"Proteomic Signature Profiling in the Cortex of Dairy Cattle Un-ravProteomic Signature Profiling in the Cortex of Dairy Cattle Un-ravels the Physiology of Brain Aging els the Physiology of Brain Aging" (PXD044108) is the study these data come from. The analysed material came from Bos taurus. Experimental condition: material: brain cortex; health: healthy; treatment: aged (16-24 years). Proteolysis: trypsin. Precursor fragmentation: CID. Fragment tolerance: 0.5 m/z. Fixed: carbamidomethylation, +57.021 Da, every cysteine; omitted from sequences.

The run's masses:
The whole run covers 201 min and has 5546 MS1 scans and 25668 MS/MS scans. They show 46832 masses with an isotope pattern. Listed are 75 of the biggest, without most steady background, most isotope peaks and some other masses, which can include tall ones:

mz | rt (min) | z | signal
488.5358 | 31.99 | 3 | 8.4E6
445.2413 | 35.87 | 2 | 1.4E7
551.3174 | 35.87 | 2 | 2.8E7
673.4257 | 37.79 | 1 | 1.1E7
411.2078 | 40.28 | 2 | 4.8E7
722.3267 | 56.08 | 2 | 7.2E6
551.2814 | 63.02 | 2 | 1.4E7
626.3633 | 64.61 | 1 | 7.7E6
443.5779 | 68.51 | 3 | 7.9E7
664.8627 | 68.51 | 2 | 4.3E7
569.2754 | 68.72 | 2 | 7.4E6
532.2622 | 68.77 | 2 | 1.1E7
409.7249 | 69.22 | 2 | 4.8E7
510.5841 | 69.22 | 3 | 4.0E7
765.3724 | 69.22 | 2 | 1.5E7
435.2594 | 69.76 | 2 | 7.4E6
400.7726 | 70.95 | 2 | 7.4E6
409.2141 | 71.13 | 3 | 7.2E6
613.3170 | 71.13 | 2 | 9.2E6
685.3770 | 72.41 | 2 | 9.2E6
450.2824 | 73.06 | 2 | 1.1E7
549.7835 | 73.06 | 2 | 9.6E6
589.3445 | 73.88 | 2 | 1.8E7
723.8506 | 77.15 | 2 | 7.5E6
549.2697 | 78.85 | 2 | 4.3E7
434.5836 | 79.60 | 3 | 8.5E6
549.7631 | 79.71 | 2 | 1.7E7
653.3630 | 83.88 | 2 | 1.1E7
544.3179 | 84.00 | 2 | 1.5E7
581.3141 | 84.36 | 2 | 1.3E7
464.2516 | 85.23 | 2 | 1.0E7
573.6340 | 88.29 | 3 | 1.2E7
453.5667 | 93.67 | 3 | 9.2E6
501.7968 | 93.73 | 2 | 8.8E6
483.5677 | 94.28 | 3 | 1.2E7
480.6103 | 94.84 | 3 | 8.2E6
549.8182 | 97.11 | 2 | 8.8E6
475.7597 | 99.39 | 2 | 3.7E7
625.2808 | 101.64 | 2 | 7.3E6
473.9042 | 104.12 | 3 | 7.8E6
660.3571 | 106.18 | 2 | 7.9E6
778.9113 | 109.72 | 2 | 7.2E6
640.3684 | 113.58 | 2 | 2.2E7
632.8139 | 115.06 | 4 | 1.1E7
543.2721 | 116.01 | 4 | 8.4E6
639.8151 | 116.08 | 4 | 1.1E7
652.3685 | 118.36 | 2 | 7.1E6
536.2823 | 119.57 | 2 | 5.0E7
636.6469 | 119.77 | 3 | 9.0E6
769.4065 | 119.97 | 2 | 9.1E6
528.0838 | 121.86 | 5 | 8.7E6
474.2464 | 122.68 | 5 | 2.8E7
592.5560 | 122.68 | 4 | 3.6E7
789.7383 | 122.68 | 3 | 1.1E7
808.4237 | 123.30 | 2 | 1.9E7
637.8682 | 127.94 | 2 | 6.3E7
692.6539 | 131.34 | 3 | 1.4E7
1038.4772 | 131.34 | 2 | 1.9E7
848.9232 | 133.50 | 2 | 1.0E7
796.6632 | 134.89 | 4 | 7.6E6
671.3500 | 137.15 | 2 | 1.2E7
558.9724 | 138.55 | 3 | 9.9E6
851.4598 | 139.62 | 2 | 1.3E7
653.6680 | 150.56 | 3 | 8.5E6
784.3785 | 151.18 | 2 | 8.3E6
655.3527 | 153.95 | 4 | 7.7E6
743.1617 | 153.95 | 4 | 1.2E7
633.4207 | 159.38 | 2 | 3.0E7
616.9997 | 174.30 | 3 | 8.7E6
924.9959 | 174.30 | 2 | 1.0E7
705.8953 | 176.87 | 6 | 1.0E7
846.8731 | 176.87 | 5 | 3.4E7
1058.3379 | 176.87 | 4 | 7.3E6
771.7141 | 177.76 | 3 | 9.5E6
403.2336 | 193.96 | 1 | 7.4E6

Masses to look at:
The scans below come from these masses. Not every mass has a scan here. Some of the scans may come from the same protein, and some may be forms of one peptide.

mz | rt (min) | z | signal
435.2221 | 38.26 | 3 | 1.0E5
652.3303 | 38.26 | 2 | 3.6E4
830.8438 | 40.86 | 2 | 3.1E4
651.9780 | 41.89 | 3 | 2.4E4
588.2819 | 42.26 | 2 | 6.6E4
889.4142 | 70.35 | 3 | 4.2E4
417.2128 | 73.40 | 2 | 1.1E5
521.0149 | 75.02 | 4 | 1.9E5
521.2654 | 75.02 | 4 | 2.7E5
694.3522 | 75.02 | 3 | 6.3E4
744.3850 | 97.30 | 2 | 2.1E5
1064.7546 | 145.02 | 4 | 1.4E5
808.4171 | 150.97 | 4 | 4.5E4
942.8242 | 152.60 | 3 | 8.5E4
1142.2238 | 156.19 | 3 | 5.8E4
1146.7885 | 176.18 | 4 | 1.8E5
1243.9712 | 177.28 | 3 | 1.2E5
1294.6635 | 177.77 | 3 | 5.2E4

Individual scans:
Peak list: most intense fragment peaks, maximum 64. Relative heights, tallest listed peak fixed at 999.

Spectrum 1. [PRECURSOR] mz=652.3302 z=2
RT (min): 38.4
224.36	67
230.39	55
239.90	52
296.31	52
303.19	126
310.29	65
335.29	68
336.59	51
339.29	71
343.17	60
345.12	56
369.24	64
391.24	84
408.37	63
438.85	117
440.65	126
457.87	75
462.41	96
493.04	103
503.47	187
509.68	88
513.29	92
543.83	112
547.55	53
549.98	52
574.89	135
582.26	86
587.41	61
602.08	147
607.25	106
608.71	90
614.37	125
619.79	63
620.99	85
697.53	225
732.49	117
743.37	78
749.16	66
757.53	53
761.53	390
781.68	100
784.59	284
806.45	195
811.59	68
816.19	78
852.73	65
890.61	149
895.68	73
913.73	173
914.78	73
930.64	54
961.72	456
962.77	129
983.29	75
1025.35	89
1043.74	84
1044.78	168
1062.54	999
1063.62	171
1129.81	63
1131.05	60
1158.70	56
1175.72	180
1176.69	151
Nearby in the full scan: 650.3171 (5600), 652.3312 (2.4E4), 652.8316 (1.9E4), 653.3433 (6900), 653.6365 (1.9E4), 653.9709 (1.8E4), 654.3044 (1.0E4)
Peptide: KLTAEEEEAQR (0.99)
Source protein: Sodium/calcium exchanger 1 (SLC8A2, E1B7D0)
Peak labels: b2-H2O 224.36; y2 303.19; y4 503.47; y5-H2O 614.37; y6-H2O 743.37; y6 761.53; b7-NH3 784.59; y7 890.61; b8-NH3 913.73; b8-NH3 iso1 914.78; b8 930.64; y8 961.72; y8 iso1 962.77; y9 1062.54; y9 iso1 1063.62; b10 1129.81; y10-NH3 1158.70; y10 1175.72; y10 iso1 1176.69

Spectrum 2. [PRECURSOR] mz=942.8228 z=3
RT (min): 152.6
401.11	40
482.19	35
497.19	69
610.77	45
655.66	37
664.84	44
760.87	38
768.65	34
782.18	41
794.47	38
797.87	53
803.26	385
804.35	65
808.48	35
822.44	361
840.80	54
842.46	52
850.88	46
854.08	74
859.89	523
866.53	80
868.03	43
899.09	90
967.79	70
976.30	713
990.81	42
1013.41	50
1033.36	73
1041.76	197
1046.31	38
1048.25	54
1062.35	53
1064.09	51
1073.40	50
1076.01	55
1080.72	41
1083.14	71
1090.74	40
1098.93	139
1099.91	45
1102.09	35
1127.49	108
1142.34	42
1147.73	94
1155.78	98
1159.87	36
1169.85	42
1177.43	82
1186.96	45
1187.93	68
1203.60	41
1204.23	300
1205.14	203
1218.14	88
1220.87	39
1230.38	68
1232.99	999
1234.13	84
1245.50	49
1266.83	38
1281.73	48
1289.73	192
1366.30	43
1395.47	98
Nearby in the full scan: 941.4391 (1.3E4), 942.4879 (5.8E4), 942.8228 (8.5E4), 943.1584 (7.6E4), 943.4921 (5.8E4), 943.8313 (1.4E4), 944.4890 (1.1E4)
Peptide: TFIGPGGN[Deamidated]MPGYLRPETAQGIFLNFK (0.35); alternatively TFIGPGGNMPGYLRPETAQGIFLN[Deamidated]FK (0.30); alternatively TFIGPGGNMPGYLRPETAQ[Deamidated]GIFLNFK (0.10)
Source protein: Glycine--tRNA ligase (GARS1, A5D7A2), if the peptide is right
Peak labels (first sequence): y13^2 760.87; y23^3 822.44; y15^2 899.09; y17^2 976.30; b11-NH3 1013.41; y18^2 1041.76; y19^2 1098.93; y20^2 1127.49; y22^2 1204.23; y23^2 1232.99; y24^2 1289.73

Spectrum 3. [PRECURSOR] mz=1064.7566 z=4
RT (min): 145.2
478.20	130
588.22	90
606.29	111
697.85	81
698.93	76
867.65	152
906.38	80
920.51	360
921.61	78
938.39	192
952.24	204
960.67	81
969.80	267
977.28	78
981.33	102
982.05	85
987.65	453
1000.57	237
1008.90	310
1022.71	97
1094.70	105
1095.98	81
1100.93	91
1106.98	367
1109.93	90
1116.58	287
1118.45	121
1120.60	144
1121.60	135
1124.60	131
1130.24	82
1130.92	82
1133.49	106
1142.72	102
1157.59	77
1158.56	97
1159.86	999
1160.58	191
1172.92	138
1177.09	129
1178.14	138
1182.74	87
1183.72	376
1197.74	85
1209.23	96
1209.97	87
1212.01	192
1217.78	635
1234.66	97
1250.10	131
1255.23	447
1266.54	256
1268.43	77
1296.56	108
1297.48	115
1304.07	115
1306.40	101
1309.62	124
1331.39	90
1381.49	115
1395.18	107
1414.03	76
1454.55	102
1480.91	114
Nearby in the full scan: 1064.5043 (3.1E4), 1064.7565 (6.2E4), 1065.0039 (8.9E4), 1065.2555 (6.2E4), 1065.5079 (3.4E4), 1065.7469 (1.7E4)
Peptide: GGSGAYITCAPFNPTTENVSTNIFPLLEDHTSEN[Deamidated]KTDEK (0.60); alternatively GGSGAYITCAPFNPTTENVSTNIFPLLEDHTSENKTDEK via the M+1 peak (0.10)
Source protein: Reticulon (RTN4, F1N405), if the peptide is right
Peak labels (first sequence): b7-H2O 588.22; b7 606.29; b10 938.39; b19-H2O^2 960.67; b19^2 969.80; y26^3 987.65; y17^2 1008.90; y29^3 1106.98; y19^2 1116.58; b22^2 1120.60; y20^2 1159.86; b23^2 1177.09; y21^2 1209.97; y32^3 1217.78; y33^3 1255.23; y22^2 1266.54; a13 1268.43; b13 1296.56; y23^2 1331.39; y37^3 or y24^2 1381.49; y26^2 1480.91

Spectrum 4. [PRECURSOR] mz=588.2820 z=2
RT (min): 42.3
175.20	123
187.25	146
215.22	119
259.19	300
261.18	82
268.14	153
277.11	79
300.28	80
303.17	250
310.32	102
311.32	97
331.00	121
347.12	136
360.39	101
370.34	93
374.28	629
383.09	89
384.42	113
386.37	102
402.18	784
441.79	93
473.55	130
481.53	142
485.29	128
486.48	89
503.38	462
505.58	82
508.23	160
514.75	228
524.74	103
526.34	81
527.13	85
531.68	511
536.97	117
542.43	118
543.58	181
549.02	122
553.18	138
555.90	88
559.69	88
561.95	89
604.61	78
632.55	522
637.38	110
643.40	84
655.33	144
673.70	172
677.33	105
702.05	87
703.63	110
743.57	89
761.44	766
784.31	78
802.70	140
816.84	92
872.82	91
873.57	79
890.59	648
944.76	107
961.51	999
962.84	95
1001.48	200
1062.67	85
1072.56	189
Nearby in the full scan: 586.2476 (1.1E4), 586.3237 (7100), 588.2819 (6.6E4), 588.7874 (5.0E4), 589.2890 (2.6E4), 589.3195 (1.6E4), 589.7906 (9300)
Against scan 1, this peptide measures about 128.10 Da lighter. Shared peaks include scan 1's y2, y4, y6, y7, y8 and y9. Moved by the same mass: that scan's b10 to 1001.48 (b9 here).
Peptide: LTAEEEEAQR (0.99)
Source protein: Sodium/calcium exchanger 1 (SLC8A2, E1B7D0)
Peak labels: y1 175.20; a2 187.25; b2 215.22; b3-H2O 268.14; y2 303.17; y3 374.28; y8^2 481.53; y4-H2O 485.29; y4 503.38; b5-H2O 526.34; y9^2 531.68; y5 632.55; b6-H2O 655.33; y6 761.44; b7-H2O 784.31; y7 890.59; y8 961.51; b9 1001.48; y9 1062.67

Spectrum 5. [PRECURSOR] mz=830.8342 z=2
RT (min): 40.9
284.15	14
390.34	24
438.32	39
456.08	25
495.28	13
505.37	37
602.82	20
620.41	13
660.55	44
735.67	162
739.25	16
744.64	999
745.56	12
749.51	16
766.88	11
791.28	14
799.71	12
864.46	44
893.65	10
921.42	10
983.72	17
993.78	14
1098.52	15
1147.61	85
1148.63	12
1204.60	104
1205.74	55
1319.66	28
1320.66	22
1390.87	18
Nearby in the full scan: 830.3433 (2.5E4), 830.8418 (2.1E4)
Peptide: ATPADGPGEDEDDGASR via the M+1 peak (0.40)
Source protein: Sodium/calcium exchanger 1 (SLC8A2, E1B7D0), if the peptide is right
Peak labels: y4 390.34; b5-H2O 438.32; y5 505.37; y12^2 602.82; y6 620.41; y13^2 660.55; y15-H2O^2 735.67; y15^2 744.64; y7 749.51; y8 864.46; y11 1147.61; y11 iso1 1148.63; y12 1204.60; y12 iso1 1205.74; y13 1319.66; y13 iso1 1320.66

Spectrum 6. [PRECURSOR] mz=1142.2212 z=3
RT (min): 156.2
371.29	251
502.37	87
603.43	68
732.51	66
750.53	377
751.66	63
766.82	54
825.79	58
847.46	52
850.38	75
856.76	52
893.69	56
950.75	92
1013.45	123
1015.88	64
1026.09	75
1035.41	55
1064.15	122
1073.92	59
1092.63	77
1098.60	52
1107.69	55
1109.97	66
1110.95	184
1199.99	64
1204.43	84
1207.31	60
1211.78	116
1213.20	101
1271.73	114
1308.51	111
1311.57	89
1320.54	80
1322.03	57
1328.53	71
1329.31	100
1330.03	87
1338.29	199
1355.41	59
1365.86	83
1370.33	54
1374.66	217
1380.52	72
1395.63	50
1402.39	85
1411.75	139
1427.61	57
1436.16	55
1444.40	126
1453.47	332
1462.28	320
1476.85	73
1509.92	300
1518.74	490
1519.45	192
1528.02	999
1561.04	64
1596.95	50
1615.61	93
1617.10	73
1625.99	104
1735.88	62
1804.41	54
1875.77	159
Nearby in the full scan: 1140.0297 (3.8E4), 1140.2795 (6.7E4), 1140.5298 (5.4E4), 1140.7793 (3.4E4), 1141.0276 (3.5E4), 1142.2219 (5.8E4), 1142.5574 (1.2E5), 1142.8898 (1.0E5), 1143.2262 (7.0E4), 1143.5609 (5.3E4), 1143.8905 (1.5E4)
Peptide: STPHELSISISNVALADEGEYTCSIFTMPVR (0.99)
Source protein: Cell adhesion molecule 3 (CADM3, A0A3Q1M7P7)
Peak labels: y3 371.29; y4 502.37; y5 603.43; y6-H2O 732.51; y6 750.53; y6 iso1 751.66; b8-H2O 847.46; y8 950.75; b20^2 1026.09; y9-H2O 1092.63; b21-H2O^2 1098.60; y9 1110.95; y10 1211.78; y23-H2O^2 1271.73; b25-H2O^2 1329.31; b25^2 1338.29; b13 1365.86; y11 1374.66; b26^2 1411.75; b27-H2O^2 1453.47; b27^2 1462.28; b28-H2O^2 1518.74; b28^2 1528.02; y13 1561.04; b30-H2O^2 1617.10; b30^2 1625.99; b17 1735.88; y16 1875.77

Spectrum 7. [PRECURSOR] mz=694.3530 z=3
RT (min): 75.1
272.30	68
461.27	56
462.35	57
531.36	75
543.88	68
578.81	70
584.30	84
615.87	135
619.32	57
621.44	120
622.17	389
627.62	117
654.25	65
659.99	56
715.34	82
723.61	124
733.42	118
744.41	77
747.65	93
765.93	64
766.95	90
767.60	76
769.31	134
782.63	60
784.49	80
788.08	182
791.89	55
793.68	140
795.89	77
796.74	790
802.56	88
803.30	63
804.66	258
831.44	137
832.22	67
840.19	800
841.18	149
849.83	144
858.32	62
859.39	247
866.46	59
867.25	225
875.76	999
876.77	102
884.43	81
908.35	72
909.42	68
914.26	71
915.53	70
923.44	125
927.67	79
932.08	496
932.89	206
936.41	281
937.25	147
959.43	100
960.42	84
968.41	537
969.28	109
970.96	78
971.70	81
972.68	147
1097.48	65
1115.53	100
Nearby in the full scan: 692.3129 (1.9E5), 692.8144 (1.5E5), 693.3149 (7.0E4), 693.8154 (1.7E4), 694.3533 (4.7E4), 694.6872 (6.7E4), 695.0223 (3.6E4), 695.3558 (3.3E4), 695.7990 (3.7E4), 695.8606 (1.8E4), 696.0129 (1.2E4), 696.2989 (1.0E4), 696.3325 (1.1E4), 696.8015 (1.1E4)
Peptide: AFLASPEHMNRPINGNGKQ (0.90)
Source protein: Glutathione S-transferase P (GSTP1, P28801)
Peak labels: y16^3 or b16^3 584.30; b11^2 627.62; y14^2 796.74; y15^2 840.19; y16^2 or b16^2 875.76; y17^2 932.08; b18^2 968.41; y10 1097.48

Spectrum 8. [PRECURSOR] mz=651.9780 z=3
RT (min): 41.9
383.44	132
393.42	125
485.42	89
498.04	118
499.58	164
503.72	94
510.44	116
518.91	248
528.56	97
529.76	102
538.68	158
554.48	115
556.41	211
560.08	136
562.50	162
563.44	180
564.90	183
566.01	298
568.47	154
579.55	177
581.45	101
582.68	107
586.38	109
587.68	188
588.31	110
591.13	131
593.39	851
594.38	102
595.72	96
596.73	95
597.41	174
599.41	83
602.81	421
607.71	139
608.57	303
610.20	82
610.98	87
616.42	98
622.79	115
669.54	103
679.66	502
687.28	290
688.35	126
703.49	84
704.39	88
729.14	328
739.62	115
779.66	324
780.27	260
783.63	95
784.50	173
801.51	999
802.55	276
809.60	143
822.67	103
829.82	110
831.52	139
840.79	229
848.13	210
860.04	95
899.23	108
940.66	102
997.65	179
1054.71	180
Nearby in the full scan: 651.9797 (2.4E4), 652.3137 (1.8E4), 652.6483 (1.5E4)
Peptide: ASTHTVAASGGGGVNMGSHQK (0.99)
Source protein: Adducin 3 (ADD3, Q08E01)
Peak labels: y5 556.41; y12^2 564.90; b6 597.41; y13^2 608.57; y15^2 679.66; y6 687.28; y6 iso1 688.35; y16^2 729.14; b8 739.62; y17^2 779.66; y7 801.51; y7 iso1 802.55; b19^2 840.79; y18^2 848.13; b11 940.66; b12 997.65; b13 1054.71

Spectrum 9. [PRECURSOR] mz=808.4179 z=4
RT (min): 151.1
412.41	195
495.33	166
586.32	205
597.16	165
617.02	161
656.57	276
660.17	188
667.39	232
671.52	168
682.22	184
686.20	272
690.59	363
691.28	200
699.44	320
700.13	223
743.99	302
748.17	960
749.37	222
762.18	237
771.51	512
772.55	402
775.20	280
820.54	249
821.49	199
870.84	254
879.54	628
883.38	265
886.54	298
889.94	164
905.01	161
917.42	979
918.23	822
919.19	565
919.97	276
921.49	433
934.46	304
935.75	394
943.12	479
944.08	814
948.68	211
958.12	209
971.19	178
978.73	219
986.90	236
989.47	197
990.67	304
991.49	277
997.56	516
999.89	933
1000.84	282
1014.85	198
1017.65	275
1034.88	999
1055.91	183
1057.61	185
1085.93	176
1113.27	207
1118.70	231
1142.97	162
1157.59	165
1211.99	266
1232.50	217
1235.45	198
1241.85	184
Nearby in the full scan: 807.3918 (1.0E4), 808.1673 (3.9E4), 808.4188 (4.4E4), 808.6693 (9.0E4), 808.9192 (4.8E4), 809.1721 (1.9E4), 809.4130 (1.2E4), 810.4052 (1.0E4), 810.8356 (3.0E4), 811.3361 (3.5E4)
Peptide: KIKVDEFVTHSLPFDQINEAFDLMHAGK via the M+1 peak (0.60); alternatively KIKVDEFVTHSLPFDQ[Deamidated]INEAFDLMHAGK (0.15); alternatively KIKVDEFVTHSLPFDQIN[Deamidated]EAFDLMHAGK (0.10)
Source protein: Alcohol dehydrogenase class-3 (ADH5, Q3ZC42)
Peak labels (first sequence): y4 412.41; y9^2 495.33; y11^2 617.02; y6 656.57; b12^2 699.44; b13^2 or b19^3 748.17; y7 771.51; y16^2 917.42; y24^3 921.49; b16^2 943.12; y9 989.47; b17^2 999.89; y27^3 1034.88; y19^2 1085.93; y10 1118.70; y11 1232.50

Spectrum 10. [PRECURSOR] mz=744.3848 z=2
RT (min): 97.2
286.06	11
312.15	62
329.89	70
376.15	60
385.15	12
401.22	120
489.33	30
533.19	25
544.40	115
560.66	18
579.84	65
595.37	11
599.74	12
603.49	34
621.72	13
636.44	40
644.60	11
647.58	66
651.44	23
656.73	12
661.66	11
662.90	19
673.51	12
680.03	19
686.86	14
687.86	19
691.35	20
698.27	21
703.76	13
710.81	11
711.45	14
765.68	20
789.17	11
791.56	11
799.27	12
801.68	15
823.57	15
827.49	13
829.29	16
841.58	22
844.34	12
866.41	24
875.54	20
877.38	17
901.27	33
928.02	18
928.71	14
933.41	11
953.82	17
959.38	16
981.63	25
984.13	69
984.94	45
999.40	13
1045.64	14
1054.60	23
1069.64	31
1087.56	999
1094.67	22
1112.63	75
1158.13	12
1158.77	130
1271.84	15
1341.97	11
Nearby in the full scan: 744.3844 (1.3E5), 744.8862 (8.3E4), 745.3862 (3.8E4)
Peptide: DTLAPDEVSALTQK (0.99)
Source protein: Reticulon (RTN4, F1N405)
Peak labels: b3-H2O 312.15; y3 376.15; b4 401.22; y4 489.33; y10^2 544.40; y11^2 579.84; y12^2 636.44; y6 647.58; b8 841.58; y8 875.54; b10-H2O 981.63; y10-H2O 1069.64; y10 1087.56; b11-H2O 1094.67; b11 1112.63; y11 1158.77

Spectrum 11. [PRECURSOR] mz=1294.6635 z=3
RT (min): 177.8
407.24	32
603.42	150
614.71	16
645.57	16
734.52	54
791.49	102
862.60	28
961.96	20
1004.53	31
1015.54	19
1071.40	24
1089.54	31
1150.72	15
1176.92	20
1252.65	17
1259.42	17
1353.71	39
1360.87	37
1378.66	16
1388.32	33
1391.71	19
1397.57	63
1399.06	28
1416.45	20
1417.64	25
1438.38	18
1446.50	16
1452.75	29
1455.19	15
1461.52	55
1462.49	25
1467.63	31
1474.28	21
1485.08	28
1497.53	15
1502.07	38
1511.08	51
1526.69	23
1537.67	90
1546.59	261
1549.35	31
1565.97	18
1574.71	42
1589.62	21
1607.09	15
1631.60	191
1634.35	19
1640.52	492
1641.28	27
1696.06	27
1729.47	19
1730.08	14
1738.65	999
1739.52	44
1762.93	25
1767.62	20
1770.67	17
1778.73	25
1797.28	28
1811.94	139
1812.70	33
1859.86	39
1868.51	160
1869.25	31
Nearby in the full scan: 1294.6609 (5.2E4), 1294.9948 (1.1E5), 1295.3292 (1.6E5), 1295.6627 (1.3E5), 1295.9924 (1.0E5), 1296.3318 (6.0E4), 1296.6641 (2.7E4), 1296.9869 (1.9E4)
Peptide: SPLEECAEGEPFHIVTPLLESWALSQVAGMPVFLK (0.99)
Source protein: L-serine deaminase (SDSL, A5PKH5)
Peak labels: y3 407.24; y5 603.42; y6 734.52; y7 791.49; y8 862.60; y10 1089.54; b24^2 1353.71; y13 1360.87; b25-H2O^2 1388.32; b26^2 1461.52; b27^2 1511.08; b28-H2O^2 or b28-NH3^2 1537.67; b28^2 1546.59; b30-H2O^2 1631.60; b30^2 1640.52; b32^2 1738.65; y16 1762.93; b16-H2O 1778.73; b33^2 1811.94; b34^2 1868.51

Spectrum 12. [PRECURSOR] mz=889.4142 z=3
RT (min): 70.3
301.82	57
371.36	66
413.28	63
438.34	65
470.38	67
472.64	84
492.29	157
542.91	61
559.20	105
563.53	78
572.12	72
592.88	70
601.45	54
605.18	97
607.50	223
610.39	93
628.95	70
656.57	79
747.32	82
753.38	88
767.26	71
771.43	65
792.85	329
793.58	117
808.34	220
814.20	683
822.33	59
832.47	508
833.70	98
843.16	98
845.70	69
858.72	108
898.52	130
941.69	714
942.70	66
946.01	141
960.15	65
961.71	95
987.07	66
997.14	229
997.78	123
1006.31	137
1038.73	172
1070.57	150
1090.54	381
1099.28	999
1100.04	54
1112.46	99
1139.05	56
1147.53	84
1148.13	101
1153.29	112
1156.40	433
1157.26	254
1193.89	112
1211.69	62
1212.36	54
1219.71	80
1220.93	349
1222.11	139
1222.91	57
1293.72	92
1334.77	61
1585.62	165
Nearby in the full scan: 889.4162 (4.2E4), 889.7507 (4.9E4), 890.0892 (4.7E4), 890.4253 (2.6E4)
Peptide: LLKDGEEPTVYSDEEEPKDESTR (0.99)
Source protein: a variant or close relative of Membrane-associated progesterone receptor component 1 (PGRMC1, Q17QC0)
Peak labels: b4 470.38; y4 492.29; y5 607.50; y10^2 610.39; b6 656.57; y20^3 771.43; y13^2 792.85; y21^3 814.20; y7 832.47; y16^2 941.69; y8 961.71; y17-H2O^2 997.14; y17^2 1006.31; y18^2 1070.57; y9 1090.54; y19^2 1099.28; y20-H2O^2 1147.53; y20^2 1156.40; y21-H2O^2 1211.69; y10 1219.71; y21^2 1220.93; y11 1334.77

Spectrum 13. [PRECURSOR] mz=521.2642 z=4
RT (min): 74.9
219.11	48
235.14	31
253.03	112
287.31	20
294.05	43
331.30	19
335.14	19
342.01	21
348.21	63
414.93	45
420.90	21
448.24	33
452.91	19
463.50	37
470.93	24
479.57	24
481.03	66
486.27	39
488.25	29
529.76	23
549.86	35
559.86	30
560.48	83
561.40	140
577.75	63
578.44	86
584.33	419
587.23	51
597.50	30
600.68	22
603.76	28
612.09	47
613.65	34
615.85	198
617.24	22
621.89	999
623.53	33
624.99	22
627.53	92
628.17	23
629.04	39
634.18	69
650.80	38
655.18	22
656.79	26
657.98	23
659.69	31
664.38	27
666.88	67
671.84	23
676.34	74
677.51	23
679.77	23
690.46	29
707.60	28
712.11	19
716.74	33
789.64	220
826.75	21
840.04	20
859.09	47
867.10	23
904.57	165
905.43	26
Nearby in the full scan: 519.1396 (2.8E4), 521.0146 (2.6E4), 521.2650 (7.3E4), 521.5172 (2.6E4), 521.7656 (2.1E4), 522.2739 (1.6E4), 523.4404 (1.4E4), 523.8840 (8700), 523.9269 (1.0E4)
Peptide: AFLASPEHMNRPINGN[Deamidated]GKQ (0.35); alternatively AFLASPEHMNRPINGNGKQ via the M+1 peak (0.20); alternatively AFLASPEHMNRPIN[Deamidated]GNGKQ (0.10); alternatively AFLASPEHMNRPINGNGKQ[Deamidated] (0.05)
Source protein: Glutathione S-transferase P (GSTP1, P28801), if the peptide is right
Peak labels (first sequence): b2 219.11; y5^2 253.03; y16-H2O^3 or b16-H2O^3 578.44; y16^3 or b16^3 584.33; b6 587.23; y17^3 621.89; b11^2 627.53; b14^2 789.64; b17^2 904.57

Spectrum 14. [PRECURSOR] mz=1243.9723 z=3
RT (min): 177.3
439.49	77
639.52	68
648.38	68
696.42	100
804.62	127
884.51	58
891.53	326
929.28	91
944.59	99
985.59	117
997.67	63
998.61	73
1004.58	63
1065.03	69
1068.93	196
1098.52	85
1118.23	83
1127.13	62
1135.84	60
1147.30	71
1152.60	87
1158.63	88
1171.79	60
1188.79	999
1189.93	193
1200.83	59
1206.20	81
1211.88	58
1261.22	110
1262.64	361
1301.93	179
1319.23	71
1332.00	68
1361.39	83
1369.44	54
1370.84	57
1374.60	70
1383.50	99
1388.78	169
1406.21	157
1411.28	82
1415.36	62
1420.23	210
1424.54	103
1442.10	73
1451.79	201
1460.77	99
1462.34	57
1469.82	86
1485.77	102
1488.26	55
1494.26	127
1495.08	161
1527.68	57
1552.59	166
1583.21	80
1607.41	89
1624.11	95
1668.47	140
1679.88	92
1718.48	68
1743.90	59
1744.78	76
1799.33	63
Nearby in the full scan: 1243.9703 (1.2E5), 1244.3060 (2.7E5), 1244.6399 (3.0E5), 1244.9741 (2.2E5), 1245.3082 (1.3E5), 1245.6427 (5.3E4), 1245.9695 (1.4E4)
Peptide: EQPGNTVSAGQEDFPSVLLETAASLPSLSPLSAAAFK (0.90)
Source protein: Reticulon (RTN4, F1N405)
Peak labels: y8 804.62; b9 884.51; y9 891.53; y10 1004.58; y23^2 1135.84; y12 1188.79; y12 iso1 1189.93; b24-H2O^2 1206.20; b25-H2O^2 1262.64; y13 1301.93; y14-H2O 1370.84; y14 1388.78; b28-H2O^2 1411.28; b28^2 1420.23; b14 1460.77; y31^2 1552.59; b17 1743.90; b17 iso1 1744.78

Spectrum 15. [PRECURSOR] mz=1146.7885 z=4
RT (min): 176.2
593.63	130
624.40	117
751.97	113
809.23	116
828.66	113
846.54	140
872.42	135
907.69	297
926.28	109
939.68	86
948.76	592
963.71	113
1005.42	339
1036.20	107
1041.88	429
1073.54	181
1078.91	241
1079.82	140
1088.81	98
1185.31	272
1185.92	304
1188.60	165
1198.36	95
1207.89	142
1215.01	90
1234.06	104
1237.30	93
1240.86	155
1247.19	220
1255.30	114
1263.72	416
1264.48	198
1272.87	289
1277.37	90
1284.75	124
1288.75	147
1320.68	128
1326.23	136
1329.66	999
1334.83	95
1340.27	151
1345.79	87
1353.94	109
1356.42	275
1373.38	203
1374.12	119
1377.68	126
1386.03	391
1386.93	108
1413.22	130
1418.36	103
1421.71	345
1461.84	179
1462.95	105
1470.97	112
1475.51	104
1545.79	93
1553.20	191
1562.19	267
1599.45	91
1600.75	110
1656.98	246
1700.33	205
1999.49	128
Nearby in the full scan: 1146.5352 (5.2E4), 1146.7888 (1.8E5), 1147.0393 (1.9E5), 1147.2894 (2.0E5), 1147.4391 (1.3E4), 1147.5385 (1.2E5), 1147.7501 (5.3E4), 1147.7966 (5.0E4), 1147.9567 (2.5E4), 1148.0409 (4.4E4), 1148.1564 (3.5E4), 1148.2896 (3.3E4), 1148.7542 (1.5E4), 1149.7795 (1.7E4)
Peptide: VYDACMDAFDCLPLAALMN[Deamidated]QQFLCVHGGLSPEINTLDDIR (0.40); alternatively VYDACMDAFDCLPLAALMNQ[Deamidated]QFLCVHGGLSPEINTLDDIR (0.20); alternatively VYDACMDAFDCLPLAALMNQQ[Deamidated]FLCVHGGLSPEINTLDDIR (0.15)
Source protein: Protein phosphatase 3 catalytic subunit alpha (PPP3CA, P48452), if the peptide is right
Peak labels (first sequence): y10^2 593.63; y7-H2O 828.66; y7 846.54; y18^2 1005.42; b9 1073.54; y19^2 1078.91; y9 1088.81; y10 1185.92; b10 1188.60; y22^2 1263.72; y11 1272.87; b22^2 1288.75; y35^3 1326.23; y23^2 1329.66; y12 1386.03; y12 iso1 1386.93; y25^2 1421.71; b12 1461.84; b12 iso1 1462.95; b29^2 1656.98; b30^2 1700.33

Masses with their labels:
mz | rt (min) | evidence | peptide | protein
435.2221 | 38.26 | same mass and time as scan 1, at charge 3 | KLTAEEEEAQR | SLC8A2
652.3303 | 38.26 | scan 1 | KLTAEEEEAQR | SLC8A2
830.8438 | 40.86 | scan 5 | ATPADGPGEDEDDGASR via the M+1 peak (only a guess) | SLC8A2, if the peptide is right
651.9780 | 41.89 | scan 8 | ASTHTVAASGGGGVNMGSHQK | ADD3
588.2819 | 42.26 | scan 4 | LTAEEEEAQR | SLC8A2
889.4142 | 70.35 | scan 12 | LLKDGEEPTVYSDEEEPKDESTR | a variant or close relative of PGRMC1
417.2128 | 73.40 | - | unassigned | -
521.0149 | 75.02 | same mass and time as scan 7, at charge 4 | AFLASPEHMNRPINGNGKQ | GSTP1
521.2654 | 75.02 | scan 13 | AFLASPEHMNRPINGN[Deamidated]GKQ (only a guess) | GSTP1, if the peptide is right
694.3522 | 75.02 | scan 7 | AFLASPEHMNRPINGNGKQ | GSTP1
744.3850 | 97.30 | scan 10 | DTLAPDEVSALTQK | RTN4
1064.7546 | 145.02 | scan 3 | GGSGAYITCAPFNPTTENVSTNIFPLLEDHTSEN[Deamidated]KTDEK (uncertain) | RTN4, if the peptide is right
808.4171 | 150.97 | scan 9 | KIKVDEFVTHSLPFDQINEAFDLMHAGK via the M+1 peak (modification uncertain) | ADH5
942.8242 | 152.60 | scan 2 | TFIGPGGN[Deamidated]MPGYLRPETAQGIFLNFK (only a guess) | GARS1, if the peptide is right
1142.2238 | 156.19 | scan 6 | STPHELSISISNVALADEGEYTCSIFTMPVR | CADM3
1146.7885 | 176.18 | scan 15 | VYDACMDAFDCLPLAALMN[Deamidated]QQFLCVHGGLSPEINTLDDIR (only a guess) | PPP3CA, if the peptide is right
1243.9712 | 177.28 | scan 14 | EQPGNTVSAGQEDFPSVLLETAASLPSLSPLSAAAFK | RTN4
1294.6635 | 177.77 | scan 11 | SPLEECAEGEPFHIVTPLLESWALSQVAGMPVFLK | SDSL

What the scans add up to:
- Scans 1 and 4: 2 peptides of Sodium/calcium exchanger 1 (SLC8A2, E1B7D0). These scans cover residues 635-645 of its 922 residues. Scan 5 may belong here too.
- Scans 10 and 14: 2 peptides of Reticulon (RTN4, F1N405). These scans cover residues 218-254 and 822-835 of its 1230 residues. Scan 3 may belong here too.